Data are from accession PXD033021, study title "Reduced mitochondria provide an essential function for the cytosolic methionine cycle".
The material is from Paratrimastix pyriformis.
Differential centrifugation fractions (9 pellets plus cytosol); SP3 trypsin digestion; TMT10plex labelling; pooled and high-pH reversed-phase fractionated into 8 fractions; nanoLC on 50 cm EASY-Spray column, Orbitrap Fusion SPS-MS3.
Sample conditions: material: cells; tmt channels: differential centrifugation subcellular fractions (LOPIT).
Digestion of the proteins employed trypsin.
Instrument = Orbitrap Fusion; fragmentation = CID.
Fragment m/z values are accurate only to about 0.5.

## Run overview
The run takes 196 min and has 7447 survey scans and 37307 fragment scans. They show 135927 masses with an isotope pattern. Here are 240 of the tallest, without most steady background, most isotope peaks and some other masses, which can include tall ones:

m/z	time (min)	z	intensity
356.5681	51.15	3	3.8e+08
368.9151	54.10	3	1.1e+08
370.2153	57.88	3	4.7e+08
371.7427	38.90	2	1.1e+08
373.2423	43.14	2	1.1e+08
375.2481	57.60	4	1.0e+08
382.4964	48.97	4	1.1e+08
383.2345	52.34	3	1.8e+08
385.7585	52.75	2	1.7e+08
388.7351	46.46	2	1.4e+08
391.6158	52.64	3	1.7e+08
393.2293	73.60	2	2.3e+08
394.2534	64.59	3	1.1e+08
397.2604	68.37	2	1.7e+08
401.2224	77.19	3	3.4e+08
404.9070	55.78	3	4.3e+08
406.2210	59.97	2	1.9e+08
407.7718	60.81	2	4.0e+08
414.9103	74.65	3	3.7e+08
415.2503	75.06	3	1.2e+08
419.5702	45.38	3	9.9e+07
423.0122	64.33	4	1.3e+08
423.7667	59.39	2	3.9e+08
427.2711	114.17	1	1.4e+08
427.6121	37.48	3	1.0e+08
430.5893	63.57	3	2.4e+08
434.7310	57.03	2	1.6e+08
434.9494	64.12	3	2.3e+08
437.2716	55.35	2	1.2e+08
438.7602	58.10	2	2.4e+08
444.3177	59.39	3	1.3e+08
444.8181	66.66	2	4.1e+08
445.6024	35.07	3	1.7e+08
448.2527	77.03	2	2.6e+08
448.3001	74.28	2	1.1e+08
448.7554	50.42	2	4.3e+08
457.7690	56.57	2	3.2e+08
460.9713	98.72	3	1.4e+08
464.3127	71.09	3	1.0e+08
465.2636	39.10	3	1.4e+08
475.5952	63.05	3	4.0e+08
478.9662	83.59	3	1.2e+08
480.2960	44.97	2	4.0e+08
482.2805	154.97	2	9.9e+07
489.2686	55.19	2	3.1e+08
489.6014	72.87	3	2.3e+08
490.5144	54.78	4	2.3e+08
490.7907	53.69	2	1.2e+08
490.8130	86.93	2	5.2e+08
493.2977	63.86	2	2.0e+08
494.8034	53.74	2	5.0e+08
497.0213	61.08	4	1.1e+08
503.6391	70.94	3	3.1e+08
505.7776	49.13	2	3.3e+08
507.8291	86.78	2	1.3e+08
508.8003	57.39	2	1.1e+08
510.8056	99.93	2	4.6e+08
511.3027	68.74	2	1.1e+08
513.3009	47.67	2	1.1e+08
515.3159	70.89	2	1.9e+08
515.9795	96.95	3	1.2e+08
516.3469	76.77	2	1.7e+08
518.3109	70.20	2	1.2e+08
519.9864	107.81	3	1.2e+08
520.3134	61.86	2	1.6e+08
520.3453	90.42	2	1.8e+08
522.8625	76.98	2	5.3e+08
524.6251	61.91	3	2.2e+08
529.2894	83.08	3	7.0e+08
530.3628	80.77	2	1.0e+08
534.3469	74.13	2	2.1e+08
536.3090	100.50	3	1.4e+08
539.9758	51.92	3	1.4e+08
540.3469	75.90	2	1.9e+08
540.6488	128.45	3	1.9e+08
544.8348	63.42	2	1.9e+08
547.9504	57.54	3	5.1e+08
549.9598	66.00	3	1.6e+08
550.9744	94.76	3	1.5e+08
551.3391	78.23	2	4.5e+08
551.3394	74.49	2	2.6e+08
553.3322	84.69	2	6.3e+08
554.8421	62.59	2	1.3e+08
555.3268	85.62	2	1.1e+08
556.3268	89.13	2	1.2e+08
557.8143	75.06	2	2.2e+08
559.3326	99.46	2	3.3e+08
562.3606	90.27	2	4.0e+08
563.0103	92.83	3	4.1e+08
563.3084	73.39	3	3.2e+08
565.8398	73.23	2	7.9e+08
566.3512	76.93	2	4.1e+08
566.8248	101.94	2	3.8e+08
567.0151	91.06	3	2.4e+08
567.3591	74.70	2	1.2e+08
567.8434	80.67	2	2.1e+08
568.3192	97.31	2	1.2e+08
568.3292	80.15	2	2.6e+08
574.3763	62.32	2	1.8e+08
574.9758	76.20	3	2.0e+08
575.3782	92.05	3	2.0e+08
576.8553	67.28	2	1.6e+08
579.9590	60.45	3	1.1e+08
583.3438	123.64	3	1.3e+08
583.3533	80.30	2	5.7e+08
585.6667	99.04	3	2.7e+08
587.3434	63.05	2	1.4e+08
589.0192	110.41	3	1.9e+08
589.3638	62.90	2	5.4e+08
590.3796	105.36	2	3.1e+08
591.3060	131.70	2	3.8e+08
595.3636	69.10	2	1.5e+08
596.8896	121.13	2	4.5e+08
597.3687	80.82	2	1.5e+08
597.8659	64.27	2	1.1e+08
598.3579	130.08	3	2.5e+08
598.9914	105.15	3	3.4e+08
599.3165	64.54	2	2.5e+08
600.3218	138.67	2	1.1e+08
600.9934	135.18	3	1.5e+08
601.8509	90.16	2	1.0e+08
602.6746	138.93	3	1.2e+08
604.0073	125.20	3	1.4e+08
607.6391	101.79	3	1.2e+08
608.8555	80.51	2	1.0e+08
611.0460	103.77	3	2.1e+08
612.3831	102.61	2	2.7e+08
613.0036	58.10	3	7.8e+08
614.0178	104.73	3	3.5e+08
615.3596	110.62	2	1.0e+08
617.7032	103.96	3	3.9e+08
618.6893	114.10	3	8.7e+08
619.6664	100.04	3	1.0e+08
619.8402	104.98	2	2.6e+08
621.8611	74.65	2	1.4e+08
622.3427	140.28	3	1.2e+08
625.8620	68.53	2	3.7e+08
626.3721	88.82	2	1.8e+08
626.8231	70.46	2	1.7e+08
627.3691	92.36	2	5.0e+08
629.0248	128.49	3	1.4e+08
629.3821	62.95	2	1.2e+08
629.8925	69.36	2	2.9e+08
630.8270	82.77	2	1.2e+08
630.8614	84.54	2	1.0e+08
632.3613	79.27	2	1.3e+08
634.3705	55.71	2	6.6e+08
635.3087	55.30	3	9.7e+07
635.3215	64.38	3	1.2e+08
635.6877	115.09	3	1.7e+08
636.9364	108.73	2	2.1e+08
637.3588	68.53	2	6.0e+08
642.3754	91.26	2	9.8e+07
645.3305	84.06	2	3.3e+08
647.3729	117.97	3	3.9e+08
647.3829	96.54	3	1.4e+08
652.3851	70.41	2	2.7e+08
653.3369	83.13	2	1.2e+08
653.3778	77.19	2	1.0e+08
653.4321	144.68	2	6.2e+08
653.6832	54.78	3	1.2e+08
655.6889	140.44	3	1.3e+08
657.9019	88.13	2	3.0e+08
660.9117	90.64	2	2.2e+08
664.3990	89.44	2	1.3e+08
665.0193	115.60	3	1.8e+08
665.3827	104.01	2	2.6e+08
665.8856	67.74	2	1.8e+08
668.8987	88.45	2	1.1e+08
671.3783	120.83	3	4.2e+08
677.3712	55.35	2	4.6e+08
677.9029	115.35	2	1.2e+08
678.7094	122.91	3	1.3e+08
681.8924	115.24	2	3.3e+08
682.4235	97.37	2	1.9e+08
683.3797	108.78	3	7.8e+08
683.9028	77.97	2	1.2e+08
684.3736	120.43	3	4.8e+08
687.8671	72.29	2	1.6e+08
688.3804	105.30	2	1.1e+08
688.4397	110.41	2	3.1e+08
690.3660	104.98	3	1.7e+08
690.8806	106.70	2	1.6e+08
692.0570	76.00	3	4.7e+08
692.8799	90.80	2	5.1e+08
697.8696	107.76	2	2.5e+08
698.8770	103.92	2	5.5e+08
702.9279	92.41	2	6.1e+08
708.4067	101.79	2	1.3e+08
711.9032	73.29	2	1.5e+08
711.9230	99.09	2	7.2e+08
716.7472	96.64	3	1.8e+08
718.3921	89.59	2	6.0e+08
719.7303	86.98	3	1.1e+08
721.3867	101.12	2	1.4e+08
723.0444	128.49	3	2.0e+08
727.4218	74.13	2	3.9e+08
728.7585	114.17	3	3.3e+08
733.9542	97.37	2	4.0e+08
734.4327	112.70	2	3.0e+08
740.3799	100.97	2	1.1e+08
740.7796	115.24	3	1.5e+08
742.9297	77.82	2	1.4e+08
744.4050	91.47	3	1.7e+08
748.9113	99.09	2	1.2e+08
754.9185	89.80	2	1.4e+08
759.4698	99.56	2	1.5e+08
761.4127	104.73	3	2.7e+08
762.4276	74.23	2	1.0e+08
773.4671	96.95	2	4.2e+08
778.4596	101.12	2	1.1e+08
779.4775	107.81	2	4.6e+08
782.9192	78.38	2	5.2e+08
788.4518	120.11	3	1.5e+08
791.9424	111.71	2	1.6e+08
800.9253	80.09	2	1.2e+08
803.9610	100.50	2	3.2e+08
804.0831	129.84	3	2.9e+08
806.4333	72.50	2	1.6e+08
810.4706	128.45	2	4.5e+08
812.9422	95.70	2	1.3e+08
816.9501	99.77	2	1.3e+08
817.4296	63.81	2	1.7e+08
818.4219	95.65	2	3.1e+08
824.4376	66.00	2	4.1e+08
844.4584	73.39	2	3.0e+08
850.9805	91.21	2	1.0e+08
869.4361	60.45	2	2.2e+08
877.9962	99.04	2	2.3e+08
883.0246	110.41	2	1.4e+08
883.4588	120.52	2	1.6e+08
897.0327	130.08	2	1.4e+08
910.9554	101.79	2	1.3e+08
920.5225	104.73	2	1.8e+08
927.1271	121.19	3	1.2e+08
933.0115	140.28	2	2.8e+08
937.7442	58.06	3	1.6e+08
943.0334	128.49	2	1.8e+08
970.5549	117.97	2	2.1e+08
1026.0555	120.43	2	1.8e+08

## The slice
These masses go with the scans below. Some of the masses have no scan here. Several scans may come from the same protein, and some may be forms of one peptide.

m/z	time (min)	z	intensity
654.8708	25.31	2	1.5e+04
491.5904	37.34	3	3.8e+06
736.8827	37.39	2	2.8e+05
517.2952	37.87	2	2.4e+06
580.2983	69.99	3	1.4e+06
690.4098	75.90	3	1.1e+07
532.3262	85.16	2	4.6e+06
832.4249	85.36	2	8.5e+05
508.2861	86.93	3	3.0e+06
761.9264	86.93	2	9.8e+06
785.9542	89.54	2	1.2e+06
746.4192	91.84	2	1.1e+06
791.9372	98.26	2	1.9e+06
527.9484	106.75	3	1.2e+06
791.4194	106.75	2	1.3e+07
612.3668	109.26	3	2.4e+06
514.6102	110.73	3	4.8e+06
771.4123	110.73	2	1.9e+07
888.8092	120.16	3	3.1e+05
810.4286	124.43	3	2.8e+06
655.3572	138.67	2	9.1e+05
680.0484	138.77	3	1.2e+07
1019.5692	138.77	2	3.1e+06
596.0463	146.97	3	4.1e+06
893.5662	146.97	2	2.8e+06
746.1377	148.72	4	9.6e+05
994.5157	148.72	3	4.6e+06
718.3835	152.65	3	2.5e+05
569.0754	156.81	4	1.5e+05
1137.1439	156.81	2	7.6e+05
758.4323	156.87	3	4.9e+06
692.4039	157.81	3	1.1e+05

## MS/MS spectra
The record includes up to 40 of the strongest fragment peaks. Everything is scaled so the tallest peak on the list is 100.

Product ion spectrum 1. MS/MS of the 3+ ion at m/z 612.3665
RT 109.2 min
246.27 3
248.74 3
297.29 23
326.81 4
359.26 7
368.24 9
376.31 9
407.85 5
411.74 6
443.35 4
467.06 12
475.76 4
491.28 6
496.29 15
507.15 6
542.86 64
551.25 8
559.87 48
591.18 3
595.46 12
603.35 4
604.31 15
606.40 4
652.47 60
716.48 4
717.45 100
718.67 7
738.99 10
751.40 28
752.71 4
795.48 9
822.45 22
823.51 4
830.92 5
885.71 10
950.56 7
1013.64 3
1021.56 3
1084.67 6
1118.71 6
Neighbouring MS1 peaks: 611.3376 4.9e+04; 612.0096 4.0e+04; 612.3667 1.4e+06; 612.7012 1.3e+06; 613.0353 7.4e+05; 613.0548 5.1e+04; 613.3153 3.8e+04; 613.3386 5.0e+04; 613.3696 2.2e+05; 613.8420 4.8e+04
Sequence: (tmt)-NFLLPAQAVGVHIAR - 0.99
Peak assignments: 359.26 y3, 496.29 y4, 248.74 y4^2, 595.46 y5, 652.47 y6, 326.81 y6^2, 751.40 y7, 376.31 y7^2, 822.45 y8, 411.74 y8^2, 950.56 y9, 475.76 y9^2, 1021.56 y10, 1118.71 y11, 559.87 y11^2, 491.28 b2, 604.31 b3, 717.45 b4, 885.71 b6, 1013.64 b7, 1084.67 b8, 542.86 b8^2, 738.99 b12^2, 795.48 b13^2, 830.92 b14^2, 823.51 y8 13C

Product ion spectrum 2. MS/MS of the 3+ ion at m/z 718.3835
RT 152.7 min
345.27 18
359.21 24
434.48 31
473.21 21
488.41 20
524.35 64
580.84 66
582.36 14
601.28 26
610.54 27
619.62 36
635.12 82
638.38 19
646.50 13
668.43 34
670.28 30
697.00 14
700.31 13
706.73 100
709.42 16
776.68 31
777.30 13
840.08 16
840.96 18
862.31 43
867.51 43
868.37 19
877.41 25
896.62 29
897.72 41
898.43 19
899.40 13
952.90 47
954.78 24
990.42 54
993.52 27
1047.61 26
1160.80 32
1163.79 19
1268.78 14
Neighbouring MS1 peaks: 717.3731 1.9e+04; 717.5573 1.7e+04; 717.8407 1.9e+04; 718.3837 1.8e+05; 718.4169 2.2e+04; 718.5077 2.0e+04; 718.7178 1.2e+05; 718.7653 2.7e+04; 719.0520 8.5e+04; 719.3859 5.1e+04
Sequence: (tmt)-TMQTSVLGIMNM(ox)LELAR - 0.98
Peak assignments: 359.21 y3, 601.28 y5, 862.31 y7, 993.52 y8, 1163.79 y10, 582.36 y10^2, 877.41 b6, 1047.61 b8, 524.35 b8^2, 1160.80 b9, 580.84 b9^2, 646.50 b10^2, 776.68 b12^2, 897.72 b14^2, 954.78 b15^2, 434.48 a2, 488.41 y4 or y8-18^2, 990.42 b7 or b16^2

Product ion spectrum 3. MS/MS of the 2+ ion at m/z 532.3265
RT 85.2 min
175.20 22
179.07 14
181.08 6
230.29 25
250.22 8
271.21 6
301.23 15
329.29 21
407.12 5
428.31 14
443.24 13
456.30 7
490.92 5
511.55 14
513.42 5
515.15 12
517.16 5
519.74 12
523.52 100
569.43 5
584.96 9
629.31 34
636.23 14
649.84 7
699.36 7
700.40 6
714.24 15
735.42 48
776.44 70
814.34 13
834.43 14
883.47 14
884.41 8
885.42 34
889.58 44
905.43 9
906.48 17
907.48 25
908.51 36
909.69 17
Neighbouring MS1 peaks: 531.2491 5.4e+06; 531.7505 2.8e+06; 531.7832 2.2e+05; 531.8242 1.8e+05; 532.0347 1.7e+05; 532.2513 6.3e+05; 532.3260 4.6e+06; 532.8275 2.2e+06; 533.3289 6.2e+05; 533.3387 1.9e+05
Sequence: (tmt)-VVSNFIR - 0.99
Peak assignments: 175.20 y1, 636.23 y5, 735.42 y6, 329.29 b1, 428.31 b2, 515.15 b3, 629.31 b4, 776.44 b5, 889.58 b6, 271.21 y2-17, 301.23 a1, 523.52 precursor-18^2

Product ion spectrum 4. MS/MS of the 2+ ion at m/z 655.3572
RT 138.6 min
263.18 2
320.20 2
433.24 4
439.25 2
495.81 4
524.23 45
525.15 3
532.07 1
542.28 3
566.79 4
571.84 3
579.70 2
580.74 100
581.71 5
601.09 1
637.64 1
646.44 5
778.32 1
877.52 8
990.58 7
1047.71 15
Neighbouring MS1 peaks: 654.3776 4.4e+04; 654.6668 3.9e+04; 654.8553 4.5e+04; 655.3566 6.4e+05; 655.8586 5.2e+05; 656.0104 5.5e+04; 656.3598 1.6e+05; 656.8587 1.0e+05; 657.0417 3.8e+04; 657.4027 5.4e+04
Compared with scan 2, the neutral mass is about 843.43 Da lighter. The peaks in common include scan 2's b6 and b8. Moved by the same mass: that scan's y10 to 320.20 (y3 here).
Sequence: (tmt)-TMQTSVLGIM - 0.90
Peak assignments: 263.18 y2, 320.20 y3, 433.24 y4, 877.52 b6, 990.58 b7, 1047.71 b8, 646.44 precursor-18^2

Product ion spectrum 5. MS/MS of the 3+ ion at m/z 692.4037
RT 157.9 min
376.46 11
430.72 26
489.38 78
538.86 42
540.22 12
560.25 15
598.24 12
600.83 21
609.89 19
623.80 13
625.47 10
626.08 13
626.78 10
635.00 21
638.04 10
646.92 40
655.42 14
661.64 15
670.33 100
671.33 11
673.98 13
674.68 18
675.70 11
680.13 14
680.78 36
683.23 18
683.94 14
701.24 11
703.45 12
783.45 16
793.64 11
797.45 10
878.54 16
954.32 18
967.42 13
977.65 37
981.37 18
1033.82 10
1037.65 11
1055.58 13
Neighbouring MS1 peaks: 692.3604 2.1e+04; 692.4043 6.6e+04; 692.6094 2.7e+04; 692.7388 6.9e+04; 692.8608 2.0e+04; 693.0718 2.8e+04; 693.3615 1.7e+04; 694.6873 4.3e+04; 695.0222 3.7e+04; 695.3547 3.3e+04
Sequence: (tmt)-EVTFTAVVDTLPLATIR - 0.90
Peak assignments: 670.33 y6, 783.45 y7, 635.00 y12^2, 878.54 b6, 977.65 b7, 489.38 b7^2, 538.86 b8^2, 646.92 b10^2, 703.45 b11^2, 638.04 b10-18^2, 671.33 y6 13C

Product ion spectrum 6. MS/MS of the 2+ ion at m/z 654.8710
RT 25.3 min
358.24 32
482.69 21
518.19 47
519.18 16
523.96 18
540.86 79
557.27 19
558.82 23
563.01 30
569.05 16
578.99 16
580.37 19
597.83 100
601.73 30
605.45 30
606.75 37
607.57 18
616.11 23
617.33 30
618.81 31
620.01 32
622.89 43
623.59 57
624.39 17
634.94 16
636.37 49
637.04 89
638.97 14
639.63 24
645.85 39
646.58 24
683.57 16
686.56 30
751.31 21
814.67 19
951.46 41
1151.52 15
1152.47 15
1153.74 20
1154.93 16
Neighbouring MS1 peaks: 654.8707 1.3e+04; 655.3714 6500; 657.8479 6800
Sequence: (tmt)-QHQQAAAAVR - 0.80
Peak assignments: 686.56 y7, 814.67 y8, 951.46 y9, 358.24 b1, 623.59 b3, 751.31 b4, 605.45 b3-18, 645.85 precursor-18^2

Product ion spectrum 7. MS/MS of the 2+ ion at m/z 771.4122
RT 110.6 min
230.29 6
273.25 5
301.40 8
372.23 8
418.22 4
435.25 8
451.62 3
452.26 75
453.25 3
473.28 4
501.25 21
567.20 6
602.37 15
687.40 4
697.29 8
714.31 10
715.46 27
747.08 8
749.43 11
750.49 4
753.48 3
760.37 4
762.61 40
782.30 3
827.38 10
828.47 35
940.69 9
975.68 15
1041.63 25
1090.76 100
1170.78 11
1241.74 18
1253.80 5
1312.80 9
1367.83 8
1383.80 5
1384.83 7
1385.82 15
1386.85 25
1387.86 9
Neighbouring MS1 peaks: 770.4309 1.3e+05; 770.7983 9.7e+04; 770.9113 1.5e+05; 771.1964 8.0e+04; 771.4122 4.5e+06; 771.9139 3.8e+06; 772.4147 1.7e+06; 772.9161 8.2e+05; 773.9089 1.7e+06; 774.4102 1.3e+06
Sequence: (tmt)-AAETLLFDYNR - 0.99
Peak assignments: 452.26 y3, 567.20 y4, 714.31 y5, 827.38 y6, 940.69 y7, 1041.63 y8, 1170.78 y9, 1241.74 y10, 301.40 b1, 372.23 b2, 501.25 b3, 602.37 b4, 715.46 b5, 828.47 b6, 975.68 b7, 1090.76 b8, 1253.80 b9, 1367.83 b10, 435.25 y3-17, 273.25 a1, 473.28 a3, 687.40 a5, 762.61 precursor-18^2, 453.25 y3 13C

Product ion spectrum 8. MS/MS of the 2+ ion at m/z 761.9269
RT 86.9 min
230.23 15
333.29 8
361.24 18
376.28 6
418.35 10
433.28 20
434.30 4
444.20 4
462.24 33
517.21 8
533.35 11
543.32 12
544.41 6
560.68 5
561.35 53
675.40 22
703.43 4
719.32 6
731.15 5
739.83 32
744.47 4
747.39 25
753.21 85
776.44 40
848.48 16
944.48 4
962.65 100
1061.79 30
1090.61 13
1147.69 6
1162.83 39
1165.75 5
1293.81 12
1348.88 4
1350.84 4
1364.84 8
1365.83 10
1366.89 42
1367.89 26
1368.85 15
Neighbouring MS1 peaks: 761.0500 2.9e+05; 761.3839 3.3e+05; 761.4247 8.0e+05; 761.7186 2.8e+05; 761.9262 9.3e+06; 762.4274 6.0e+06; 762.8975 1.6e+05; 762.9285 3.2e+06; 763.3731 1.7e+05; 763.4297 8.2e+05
Sequence: (tmt)-MTVWTNQGK(tmt) - 0.99
Peak assignments: 376.28 y1, 433.28 y2, 675.40 y4, 776.44 y5, 962.65 y6, 1061.79 y7, 1162.83 y8, 361.24 b1, 462.24 b2, 747.39 b4, 848.48 b5, 1090.61 b7, 1147.69 b8, 444.20 b2-18, 543.32 b3-18, 333.29 a1, 533.35 a3, 561.35 y3 or b3, 753.21 precursor-18^2

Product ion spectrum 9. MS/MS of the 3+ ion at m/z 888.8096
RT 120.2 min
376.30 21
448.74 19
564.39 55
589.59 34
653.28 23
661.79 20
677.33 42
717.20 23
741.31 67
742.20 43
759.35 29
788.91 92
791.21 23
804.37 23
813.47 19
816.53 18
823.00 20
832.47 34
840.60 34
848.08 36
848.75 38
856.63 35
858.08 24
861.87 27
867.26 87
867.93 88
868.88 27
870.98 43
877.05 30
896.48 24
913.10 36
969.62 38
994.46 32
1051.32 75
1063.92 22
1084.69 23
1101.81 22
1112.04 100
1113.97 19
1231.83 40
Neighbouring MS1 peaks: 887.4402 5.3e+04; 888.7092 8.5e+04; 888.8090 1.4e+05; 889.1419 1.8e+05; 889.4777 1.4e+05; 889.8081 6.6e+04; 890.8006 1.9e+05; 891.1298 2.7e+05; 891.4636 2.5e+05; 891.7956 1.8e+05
Sequence: (tmt)-TAPM(ox)LHPALQQFDEYLTSK(tmt) - 0.99
Peak assignments: 376.30 y1, 564.39 y3, 677.33 y4, 840.60 y5, 969.62 y6, 1084.69 y7, 1231.83 y8, 759.35 b5, 896.48 b6, 448.74 b6^2, 589.59 b9^2, 653.28 b10^2, 791.21 b12^2, 848.75 b13^2, 913.10 b14^2, 994.46 b15^2, 1051.32 b16^2, 1101.81 b17^2

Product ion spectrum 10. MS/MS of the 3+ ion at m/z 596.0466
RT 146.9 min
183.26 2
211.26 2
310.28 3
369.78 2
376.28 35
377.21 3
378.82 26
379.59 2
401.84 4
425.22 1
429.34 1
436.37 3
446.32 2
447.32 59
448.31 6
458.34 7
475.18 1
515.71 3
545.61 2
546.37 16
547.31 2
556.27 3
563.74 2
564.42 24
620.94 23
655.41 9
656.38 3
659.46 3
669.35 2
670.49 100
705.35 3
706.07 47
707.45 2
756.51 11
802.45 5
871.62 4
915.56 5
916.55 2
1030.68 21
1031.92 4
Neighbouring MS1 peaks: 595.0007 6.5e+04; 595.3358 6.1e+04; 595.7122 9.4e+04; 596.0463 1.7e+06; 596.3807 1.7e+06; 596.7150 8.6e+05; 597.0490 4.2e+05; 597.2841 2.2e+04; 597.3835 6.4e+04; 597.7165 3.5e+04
Sequence: (tmt)-QVVVFLDPLVAK(tmt) - 0.99
Peak assignments: 376.28 y1, 447.32 y2, 546.37 y3, 659.46 y4, 756.51 y5, 378.82 y5^2, 871.62 y6, 436.37 y6^2, 556.27 b3, 655.41 b4, 802.45 b5, 915.56 b6, 458.34 b6^2, 1030.68 b7, 564.42 b8^2, 620.94 b9^2, 670.49 b10^2, 706.07 b11^2, 377.21 y1 13C, 448.31 y2 13C, 547.31 y3 13C, 916.55 b6 13C

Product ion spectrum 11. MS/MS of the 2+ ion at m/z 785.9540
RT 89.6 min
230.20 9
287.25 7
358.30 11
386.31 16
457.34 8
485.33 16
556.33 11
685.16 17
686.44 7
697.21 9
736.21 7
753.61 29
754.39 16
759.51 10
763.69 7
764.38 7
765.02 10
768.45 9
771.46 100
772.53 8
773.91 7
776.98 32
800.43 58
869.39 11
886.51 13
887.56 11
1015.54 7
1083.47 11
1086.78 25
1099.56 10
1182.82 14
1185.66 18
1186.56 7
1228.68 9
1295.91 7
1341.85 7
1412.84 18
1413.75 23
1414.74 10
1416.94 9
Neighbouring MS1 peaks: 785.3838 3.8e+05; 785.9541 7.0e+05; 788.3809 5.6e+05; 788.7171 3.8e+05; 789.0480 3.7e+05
Sequence: (tmt)-GVVAEDSPVVITR - 0.99
Peak assignments: 771.46 y7, 886.51 y8, 1015.54 y9, 1086.78 y10, 1185.66 y11, 287.25 b1, 386.31 b2, 485.33 b3, 556.33 b4, 800.43 b6, 1083.47 b9, 1295.91 b11, 358.30 a2, 457.34 a3, 869.39 b7-18 or y8-17, 776.98 precursor-18^2, 1186.56 y11 13C

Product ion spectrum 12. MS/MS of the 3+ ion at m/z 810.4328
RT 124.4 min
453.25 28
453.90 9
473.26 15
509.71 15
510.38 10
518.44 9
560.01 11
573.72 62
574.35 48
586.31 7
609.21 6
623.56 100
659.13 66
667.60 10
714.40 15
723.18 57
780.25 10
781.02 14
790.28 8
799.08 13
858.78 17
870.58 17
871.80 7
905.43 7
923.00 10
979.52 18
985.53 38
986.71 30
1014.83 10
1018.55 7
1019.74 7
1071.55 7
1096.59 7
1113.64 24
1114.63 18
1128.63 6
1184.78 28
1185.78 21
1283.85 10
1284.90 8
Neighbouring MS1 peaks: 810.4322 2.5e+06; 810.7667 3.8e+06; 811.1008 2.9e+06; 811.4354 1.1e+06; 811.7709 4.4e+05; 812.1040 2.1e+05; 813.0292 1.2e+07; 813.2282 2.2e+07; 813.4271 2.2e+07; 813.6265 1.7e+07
Sequence: (tmt)-EFFHDLQVAQN(deam)GVQIALNR - 0.95
Peak assignments: 473.26 y4, 586.31 y5, 714.40 y6, 870.58 y8, 985.53 y9, 1113.64 y10, 1184.78 y11, 1283.85 y12, 790.28 b4, 905.43 b5, 453.25 b5^2, 1018.55 b6, 509.71 b6^2, 573.72 b7^2, 623.56 b8^2, 659.13 b9^2, 723.18 b10^2, 780.25 b11^2, 858.78 b13^2, 1014.83 b16^2, 1071.55 b17^2, 1096.59 y10-17, 986.71 y9 13C, 1114.63 y10 13C, 1185.78 y11 13C, 1284.90 y12 13C

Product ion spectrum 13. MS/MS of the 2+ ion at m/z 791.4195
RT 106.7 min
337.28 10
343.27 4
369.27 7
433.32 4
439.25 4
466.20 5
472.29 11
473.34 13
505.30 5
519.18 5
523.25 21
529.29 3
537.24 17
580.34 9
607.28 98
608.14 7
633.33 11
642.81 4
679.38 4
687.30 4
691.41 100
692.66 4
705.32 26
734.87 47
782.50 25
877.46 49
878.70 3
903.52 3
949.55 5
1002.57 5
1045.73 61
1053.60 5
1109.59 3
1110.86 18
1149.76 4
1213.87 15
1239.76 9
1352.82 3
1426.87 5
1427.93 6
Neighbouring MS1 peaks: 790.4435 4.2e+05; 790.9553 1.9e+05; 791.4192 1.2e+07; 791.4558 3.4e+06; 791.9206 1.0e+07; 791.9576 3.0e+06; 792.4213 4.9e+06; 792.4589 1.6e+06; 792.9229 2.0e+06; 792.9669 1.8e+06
Sequence: (ac)-ASPAPAPAPFC(cam)PK(tmt) - 0.99
Peak assignments: 473.34 y2, 633.33 y3, 877.46 y5, 1045.73 y7, 523.25 y7^2, 1213.87 y9, 607.28 y9^2, 642.81 y10^2, 691.41 y11^2, 734.87 y12^2, 369.27 b4, 466.20 b5, 537.24 b6, 705.32 b8, 949.55 b10, 1109.59 b11, 519.18 b6-18, 687.30 b8-18, 782.50 precursor-18^2

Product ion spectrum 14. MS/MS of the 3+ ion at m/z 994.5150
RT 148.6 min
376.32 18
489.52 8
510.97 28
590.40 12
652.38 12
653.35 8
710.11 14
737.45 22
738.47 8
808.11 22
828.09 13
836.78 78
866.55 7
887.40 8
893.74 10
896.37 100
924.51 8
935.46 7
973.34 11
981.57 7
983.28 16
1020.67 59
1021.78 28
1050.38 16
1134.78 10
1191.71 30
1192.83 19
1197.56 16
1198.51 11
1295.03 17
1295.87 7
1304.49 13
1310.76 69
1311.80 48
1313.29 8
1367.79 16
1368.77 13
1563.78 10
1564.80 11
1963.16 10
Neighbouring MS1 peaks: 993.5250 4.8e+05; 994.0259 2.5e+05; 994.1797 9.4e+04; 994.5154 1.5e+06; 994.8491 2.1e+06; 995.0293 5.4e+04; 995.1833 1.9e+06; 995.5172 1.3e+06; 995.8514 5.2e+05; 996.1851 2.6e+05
Sequence: (tmt)-MMNNTNDFIGPVNLGNPGEFTIK(tmt) - 0.99
Peak assignments: 376.32 y1, 489.52 y2, 590.40 y3, 737.45 y4, 866.55 y5, 1020.67 y7, 510.97 y7^2, 1134.78 y8, 1191.71 y9, 1304.49 y10, 710.11 y11^2, 808.11 y13^2, 836.78 y14^2, 935.46 b6, 1050.38 b7, 1197.56 b8, 1310.76 b9, 1367.79 b10, 1563.78 b12, 896.37 b14^2, 924.51 b15^2, 981.57 b16^2, 738.47 y4 13C, 1021.78 y7 13C, 1192.83 y9 13C, 1198.51 b8 13C, 1311.80 b9 13C, 1368.77 b10 13C, 1564.80 b12 13C

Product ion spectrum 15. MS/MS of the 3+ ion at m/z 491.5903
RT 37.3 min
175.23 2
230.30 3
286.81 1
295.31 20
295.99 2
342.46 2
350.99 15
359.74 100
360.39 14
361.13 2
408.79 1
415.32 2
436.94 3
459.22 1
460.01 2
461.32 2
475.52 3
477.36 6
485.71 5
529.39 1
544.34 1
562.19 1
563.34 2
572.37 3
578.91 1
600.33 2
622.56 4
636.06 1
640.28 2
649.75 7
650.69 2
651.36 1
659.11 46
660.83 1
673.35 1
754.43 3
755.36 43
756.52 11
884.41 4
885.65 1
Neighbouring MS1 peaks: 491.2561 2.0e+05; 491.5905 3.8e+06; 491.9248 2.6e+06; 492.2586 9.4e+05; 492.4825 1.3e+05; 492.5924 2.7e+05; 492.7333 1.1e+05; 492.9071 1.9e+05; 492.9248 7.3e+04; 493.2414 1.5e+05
Sequence: (tmt)-SC(cam)YDEGK(tmt)R - 0.99
Peak assignments: 175.23 y1, 295.31 y3^2, 359.74 y4^2, 477.36 b2, 640.28 b3, 755.36 b4, 884.41 b5, 649.75 b7^2, 572.37 y3-17, 350.99 y4-18^2, 485.71 precursor-18^3, 756.52 b4 13C

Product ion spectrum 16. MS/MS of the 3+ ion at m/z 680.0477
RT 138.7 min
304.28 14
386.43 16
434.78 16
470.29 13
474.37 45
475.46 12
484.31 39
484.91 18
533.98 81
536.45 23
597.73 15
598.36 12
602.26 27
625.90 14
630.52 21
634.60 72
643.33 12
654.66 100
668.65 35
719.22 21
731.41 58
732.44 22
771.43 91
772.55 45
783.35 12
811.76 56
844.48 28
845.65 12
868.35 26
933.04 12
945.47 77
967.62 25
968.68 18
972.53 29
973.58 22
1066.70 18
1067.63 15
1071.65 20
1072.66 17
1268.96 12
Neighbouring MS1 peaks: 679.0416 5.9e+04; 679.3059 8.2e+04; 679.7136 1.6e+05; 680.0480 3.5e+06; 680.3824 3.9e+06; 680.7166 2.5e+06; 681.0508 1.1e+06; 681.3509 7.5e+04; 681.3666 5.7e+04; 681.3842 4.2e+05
Sequence: (tmt)-LGGWQPVVQLEQGLER - 0.99
Peak assignments: 304.28 y2, 474.37 y4, 602.26 y5, 731.41 y6, 844.48 y7, 972.53 y8, 1071.65 y9, 536.45 y9^2, 634.60 y11^2, 643.33 b4, 771.43 b5, 386.43 b5^2, 434.78 b6^2, 967.62 b7, 484.31 b7^2, 1066.70 b8, 533.98 b8^2, 597.73 b9^2, 654.66 b10^2, 719.22 b11^2, 811.76 b13^2, 868.35 b14^2 or b6, 475.46 y4 13C, 732.44 y6 13C, 772.55 b5 13C, 845.65 y7 13C, 968.68 b7 13C, 973.58 y8 13C, 1067.63 b8 13C, 1072.66 y9 13C

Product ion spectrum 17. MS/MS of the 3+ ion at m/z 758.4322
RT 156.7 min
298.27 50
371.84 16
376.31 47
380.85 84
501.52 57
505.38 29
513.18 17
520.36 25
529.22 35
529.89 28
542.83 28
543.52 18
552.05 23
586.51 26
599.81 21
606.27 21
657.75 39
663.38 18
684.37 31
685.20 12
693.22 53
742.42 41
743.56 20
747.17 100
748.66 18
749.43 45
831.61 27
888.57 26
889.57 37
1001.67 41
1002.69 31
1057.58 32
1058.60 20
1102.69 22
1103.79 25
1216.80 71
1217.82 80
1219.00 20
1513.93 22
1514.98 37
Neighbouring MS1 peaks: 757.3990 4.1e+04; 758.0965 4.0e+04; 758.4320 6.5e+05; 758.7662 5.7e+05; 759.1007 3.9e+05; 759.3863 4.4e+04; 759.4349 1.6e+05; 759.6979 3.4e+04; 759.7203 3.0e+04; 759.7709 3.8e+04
Sequence: (tmt)-ILDFLGITNPAEPGTEK(tmt) - 0.99
Peak assignments: 376.31 y1, 505.38 y2, 606.27 y3, 663.38 y4, 380.85 y5^2, 889.57 y6, 1057.58 y8, 529.22 y8^2, 586.51 y9^2, 831.61 b5, 888.57 b6, 1001.67 b7, 501.52 b7^2, 1102.69 b8, 552.05 b8^2, 1216.80 b9, 657.75 b10^2, 1513.93 b12, 520.36 y8-18^2, 542.83 b8-18^2, 599.81 b9-18^2, 748.66 b12-18^2, 693.22 b11^2 or y11^2, 1002.69 b7 13C, 1058.60 y8 13C

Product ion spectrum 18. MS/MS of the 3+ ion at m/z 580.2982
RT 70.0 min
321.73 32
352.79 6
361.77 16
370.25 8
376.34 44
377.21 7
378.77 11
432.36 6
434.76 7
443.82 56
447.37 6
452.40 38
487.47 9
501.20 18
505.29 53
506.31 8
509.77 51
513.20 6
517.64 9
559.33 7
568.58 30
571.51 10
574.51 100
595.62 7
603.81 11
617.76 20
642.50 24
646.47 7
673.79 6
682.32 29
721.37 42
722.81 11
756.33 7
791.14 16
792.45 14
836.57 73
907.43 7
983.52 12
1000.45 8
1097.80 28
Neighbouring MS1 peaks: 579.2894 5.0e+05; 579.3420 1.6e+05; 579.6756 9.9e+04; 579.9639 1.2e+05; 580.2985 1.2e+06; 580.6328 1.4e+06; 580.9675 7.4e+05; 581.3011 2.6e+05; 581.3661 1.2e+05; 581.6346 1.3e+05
Sequence: (tmt)-TQFDDFNHEK(tmt) - 0.99
Peak assignments: 376.34 y1, 505.29 y2, 642.50 y3, 321.73 y3^2, 756.33 y4, 452.40 y5^2, 509.77 y6^2, 721.37 b4, 836.57 b5, 983.52 b6, 1097.80 b7, 617.76 b8^2, 682.32 b9^2, 487.47 y2-18, 378.77 y7^3 or y4^2, 574.51 precursor-18^3, 377.21 y1 13C, 506.31 y2 13C

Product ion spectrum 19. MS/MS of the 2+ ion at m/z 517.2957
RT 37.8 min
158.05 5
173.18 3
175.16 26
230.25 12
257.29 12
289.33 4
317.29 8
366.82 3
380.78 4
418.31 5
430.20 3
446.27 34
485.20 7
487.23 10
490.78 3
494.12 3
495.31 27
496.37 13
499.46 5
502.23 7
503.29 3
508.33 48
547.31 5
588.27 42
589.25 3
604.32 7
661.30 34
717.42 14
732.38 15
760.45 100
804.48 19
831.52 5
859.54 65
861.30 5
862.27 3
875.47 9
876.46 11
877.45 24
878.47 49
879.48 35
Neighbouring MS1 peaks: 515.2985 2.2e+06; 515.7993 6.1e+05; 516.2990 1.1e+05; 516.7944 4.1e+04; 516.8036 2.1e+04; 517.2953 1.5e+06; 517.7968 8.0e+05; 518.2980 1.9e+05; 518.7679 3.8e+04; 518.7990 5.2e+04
Sequence: (tmt)-SETGGVVR - 0.99
Peak assignments: 175.16 y1, 487.23 y5, 588.27 y6, 717.42 y7, 317.29 b1, 446.27 b2, 547.31 b3, 604.32 b4, 661.30 b5, 760.45 b6, 859.54 b7, 158.05 y1-17, 257.29 y2-17, 289.33 a1, 418.31 a2, 732.38 a6, 831.52 a7, 508.33 precursor-18^2, 589.25 y6 13C

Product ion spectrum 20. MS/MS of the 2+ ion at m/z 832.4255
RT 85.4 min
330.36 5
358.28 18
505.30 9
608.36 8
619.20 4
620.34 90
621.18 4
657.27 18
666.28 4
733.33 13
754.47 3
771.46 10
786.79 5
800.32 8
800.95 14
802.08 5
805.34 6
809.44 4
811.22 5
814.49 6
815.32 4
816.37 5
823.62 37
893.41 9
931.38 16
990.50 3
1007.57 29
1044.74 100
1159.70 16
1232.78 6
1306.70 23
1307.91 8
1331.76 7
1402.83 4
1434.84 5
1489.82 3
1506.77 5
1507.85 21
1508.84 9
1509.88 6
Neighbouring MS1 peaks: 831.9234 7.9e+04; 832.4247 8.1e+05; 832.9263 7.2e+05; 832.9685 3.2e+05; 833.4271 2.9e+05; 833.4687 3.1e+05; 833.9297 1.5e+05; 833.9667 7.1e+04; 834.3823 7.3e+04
Sequence: (tmt)-QFDIC(cam)NPQVASR - 0.99
Peak assignments: 657.27 y6, 771.46 y7, 931.38 y8, 1044.74 y9, 1159.70 y10, 1306.70 y11, 358.28 b1, 505.30 b2, 620.34 b3, 733.33 b4, 893.41 b5, 1007.57 b6, 1232.78 b8, 1331.76 b9, 1402.83 b10, 1489.82 b11, 754.47 y7-17, 990.50 b6-17, 330.36 a1, 823.62 precursor-18^2, 621.18 b3 13C

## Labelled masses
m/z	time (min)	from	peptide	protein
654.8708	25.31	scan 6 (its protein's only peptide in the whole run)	(tmt)-QHQQAAAAVR (uncertain)	Dynein axonemal assembly factor 11-like CS domain-containing protein (A0ABQ8USM4), if the peptide is right (rests on one peptide)
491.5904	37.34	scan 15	(tmt)-SC(cam)YDEGK(tmt)R	UDP-glucuronic acid decarboxylase 1 (A0ABQ8U5L2)
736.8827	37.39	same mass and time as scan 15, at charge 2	(tmt)-SC(cam)YDEGK(tmt)R	UDP-glucuronic acid decarboxylase 1 (A0ABQ8U5L2)
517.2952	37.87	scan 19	(tmt)-SETGGVVR	Epithelial splicing regulatory protein 2 (A0ABQ8UNQ8)
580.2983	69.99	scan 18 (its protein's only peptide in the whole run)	(tmt)-TQFDDFNHEK(tmt)	EamA domain-containing protein (A0ABQ8ULK6) (rests on one peptide)
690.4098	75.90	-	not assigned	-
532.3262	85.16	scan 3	(tmt)-VVSNFIR	UDP-glucuronic acid decarboxylase 1 (A0ABQ8U5L2)
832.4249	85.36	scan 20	(tmt)-QFDIC(cam)NPQVASR	DUF302 domain-containing protein (A0ABQ8UTE0)
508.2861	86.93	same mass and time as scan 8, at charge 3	(tmt)-MTVWTNQGK(tmt)	DUF302 domain-containing protein (A0ABQ8UTE0)
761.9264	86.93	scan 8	(tmt)-MTVWTNQGK(tmt)	DUF302 domain-containing protein (A0ABQ8UTE0)
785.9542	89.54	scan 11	(tmt)-GVVAEDSPVVITR	PKD/REJ-like domain-containing protein (A0ABQ8U5X0)
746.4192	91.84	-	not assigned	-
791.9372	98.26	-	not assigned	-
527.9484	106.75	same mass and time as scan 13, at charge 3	(ac)-ASPAPAPAPFC(cam)PK(tmt)	UDP-glucuronic acid decarboxylase 1 (A0ABQ8U5L2)
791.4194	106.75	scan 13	(ac)-ASPAPAPAPFC(cam)PK(tmt)	UDP-glucuronic acid decarboxylase 1 (A0ABQ8U5L2)
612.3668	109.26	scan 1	(tmt)-NFLLPAQAVGVHIAR	Epithelial splicing regulatory protein 2 (A0ABQ8UNQ8)
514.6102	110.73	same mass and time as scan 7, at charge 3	(tmt)-AAETLLFDYNR	UDP-glucuronic acid decarboxylase 1 (A0ABQ8U5L2)
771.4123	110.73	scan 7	(tmt)-AAETLLFDYNR	UDP-glucuronic acid decarboxylase 1 (A0ABQ8U5L2)
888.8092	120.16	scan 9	(tmt)-TAPM(ox)LHPALQQFDEYLTSK(tmt)	Epithelial splicing regulatory protein 2 (A0ABQ8UNQ8)
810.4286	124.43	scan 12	(tmt)-EFFHDLQVAQN(deam)GVQIALNR	Epithelial splicing regulatory protein 2 (A0ABQ8UNQ8)
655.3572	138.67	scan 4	(tmt)-TMQTSVLGIM	UDP-glucuronic acid decarboxylase 1 (A0ABQ8U5L2)
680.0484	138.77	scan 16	(tmt)-LGGWQPVVQLEQGLER	UDP-glucuronic acid decarboxylase 1 (A0ABQ8U5L2)
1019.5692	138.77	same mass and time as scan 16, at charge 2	(tmt)-LGGWQPVVQLEQGLER	UDP-glucuronic acid decarboxylase 1 (A0ABQ8U5L2)
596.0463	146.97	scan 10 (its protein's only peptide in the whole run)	(tmt)-QVVVFLDPLVAK(tmt)	Inositol 5-phosphatase 1 (A0ABQ8UG99) (rests on one peptide)
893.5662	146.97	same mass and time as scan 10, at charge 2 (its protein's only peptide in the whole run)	(tmt)-QVVVFLDPLVAK(tmt)	Inositol 5-phosphatase 1 (A0ABQ8UG99) (rests on one peptide)
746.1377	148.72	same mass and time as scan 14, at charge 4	(tmt)-MMNNTNDFIGPVNLGNPGEFTIK(tmt)	UDP-glucuronic acid decarboxylase 1 (A0ABQ8U5L2)
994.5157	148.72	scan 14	(tmt)-MMNNTNDFIGPVNLGNPGEFTIK(tmt)	UDP-glucuronic acid decarboxylase 1 (A0ABQ8U5L2)
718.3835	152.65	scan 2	(tmt)-TMQTSVLGIMNM(ox)LELAR	UDP-glucuronic acid decarboxylase 1 (A0ABQ8U5L2)
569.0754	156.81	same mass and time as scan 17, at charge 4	(tmt)-ILDFLGITNPAEPGTEK(tmt)	Epithelial splicing regulatory protein 2 (A0ABQ8UNQ8)
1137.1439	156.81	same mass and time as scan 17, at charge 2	(tmt)-ILDFLGITNPAEPGTEK(tmt)	Epithelial splicing regulatory protein 2 (A0ABQ8UNQ8)
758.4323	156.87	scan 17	(tmt)-ILDFLGITNPAEPGTEK(tmt)	Epithelial splicing regulatory protein 2 (A0ABQ8UNQ8)
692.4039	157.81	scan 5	(tmt)-EVTFTAVVDTLPLATIR	PKD/REJ-like domain-containing protein (A0ABQ8U5X0)

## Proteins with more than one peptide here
- Scans 1, 9, 12, 17 and 19: 5 peptides of Epithelial splicing regulatory protein 2 (PAPYR_3049, A0ABQ8UNQ8). These scans cover residues 127-145, 205-221, 271-278, 293-311 and 395-409 of its 754 residues.
- Scans 2, 3, 4, 7, 13, 14, 15 and 16: 8 peptides of UDP-glucuronic acid decarboxylase 1 (PAPYR_10609, A0ABQ8U5L2). These scans cover residues 2-14, 100-116, 154-172, 198-204, 237-259 and 299-314 of its 336 residues.
- Scans 5 and 11: 2 peptides of PKD/REJ-like domain-containing protein (PAPYR_10479, A0ABQ8U5X0). These scans cover residues 2239-2268 of its 3712 residues.
- Scans 8 and 20: 2 peptides of DUF302 domain-containing protein (PAPYR_2858, A0ABQ8UTE0). These scans cover residues 59-70 and 86-94 of its 134 residues.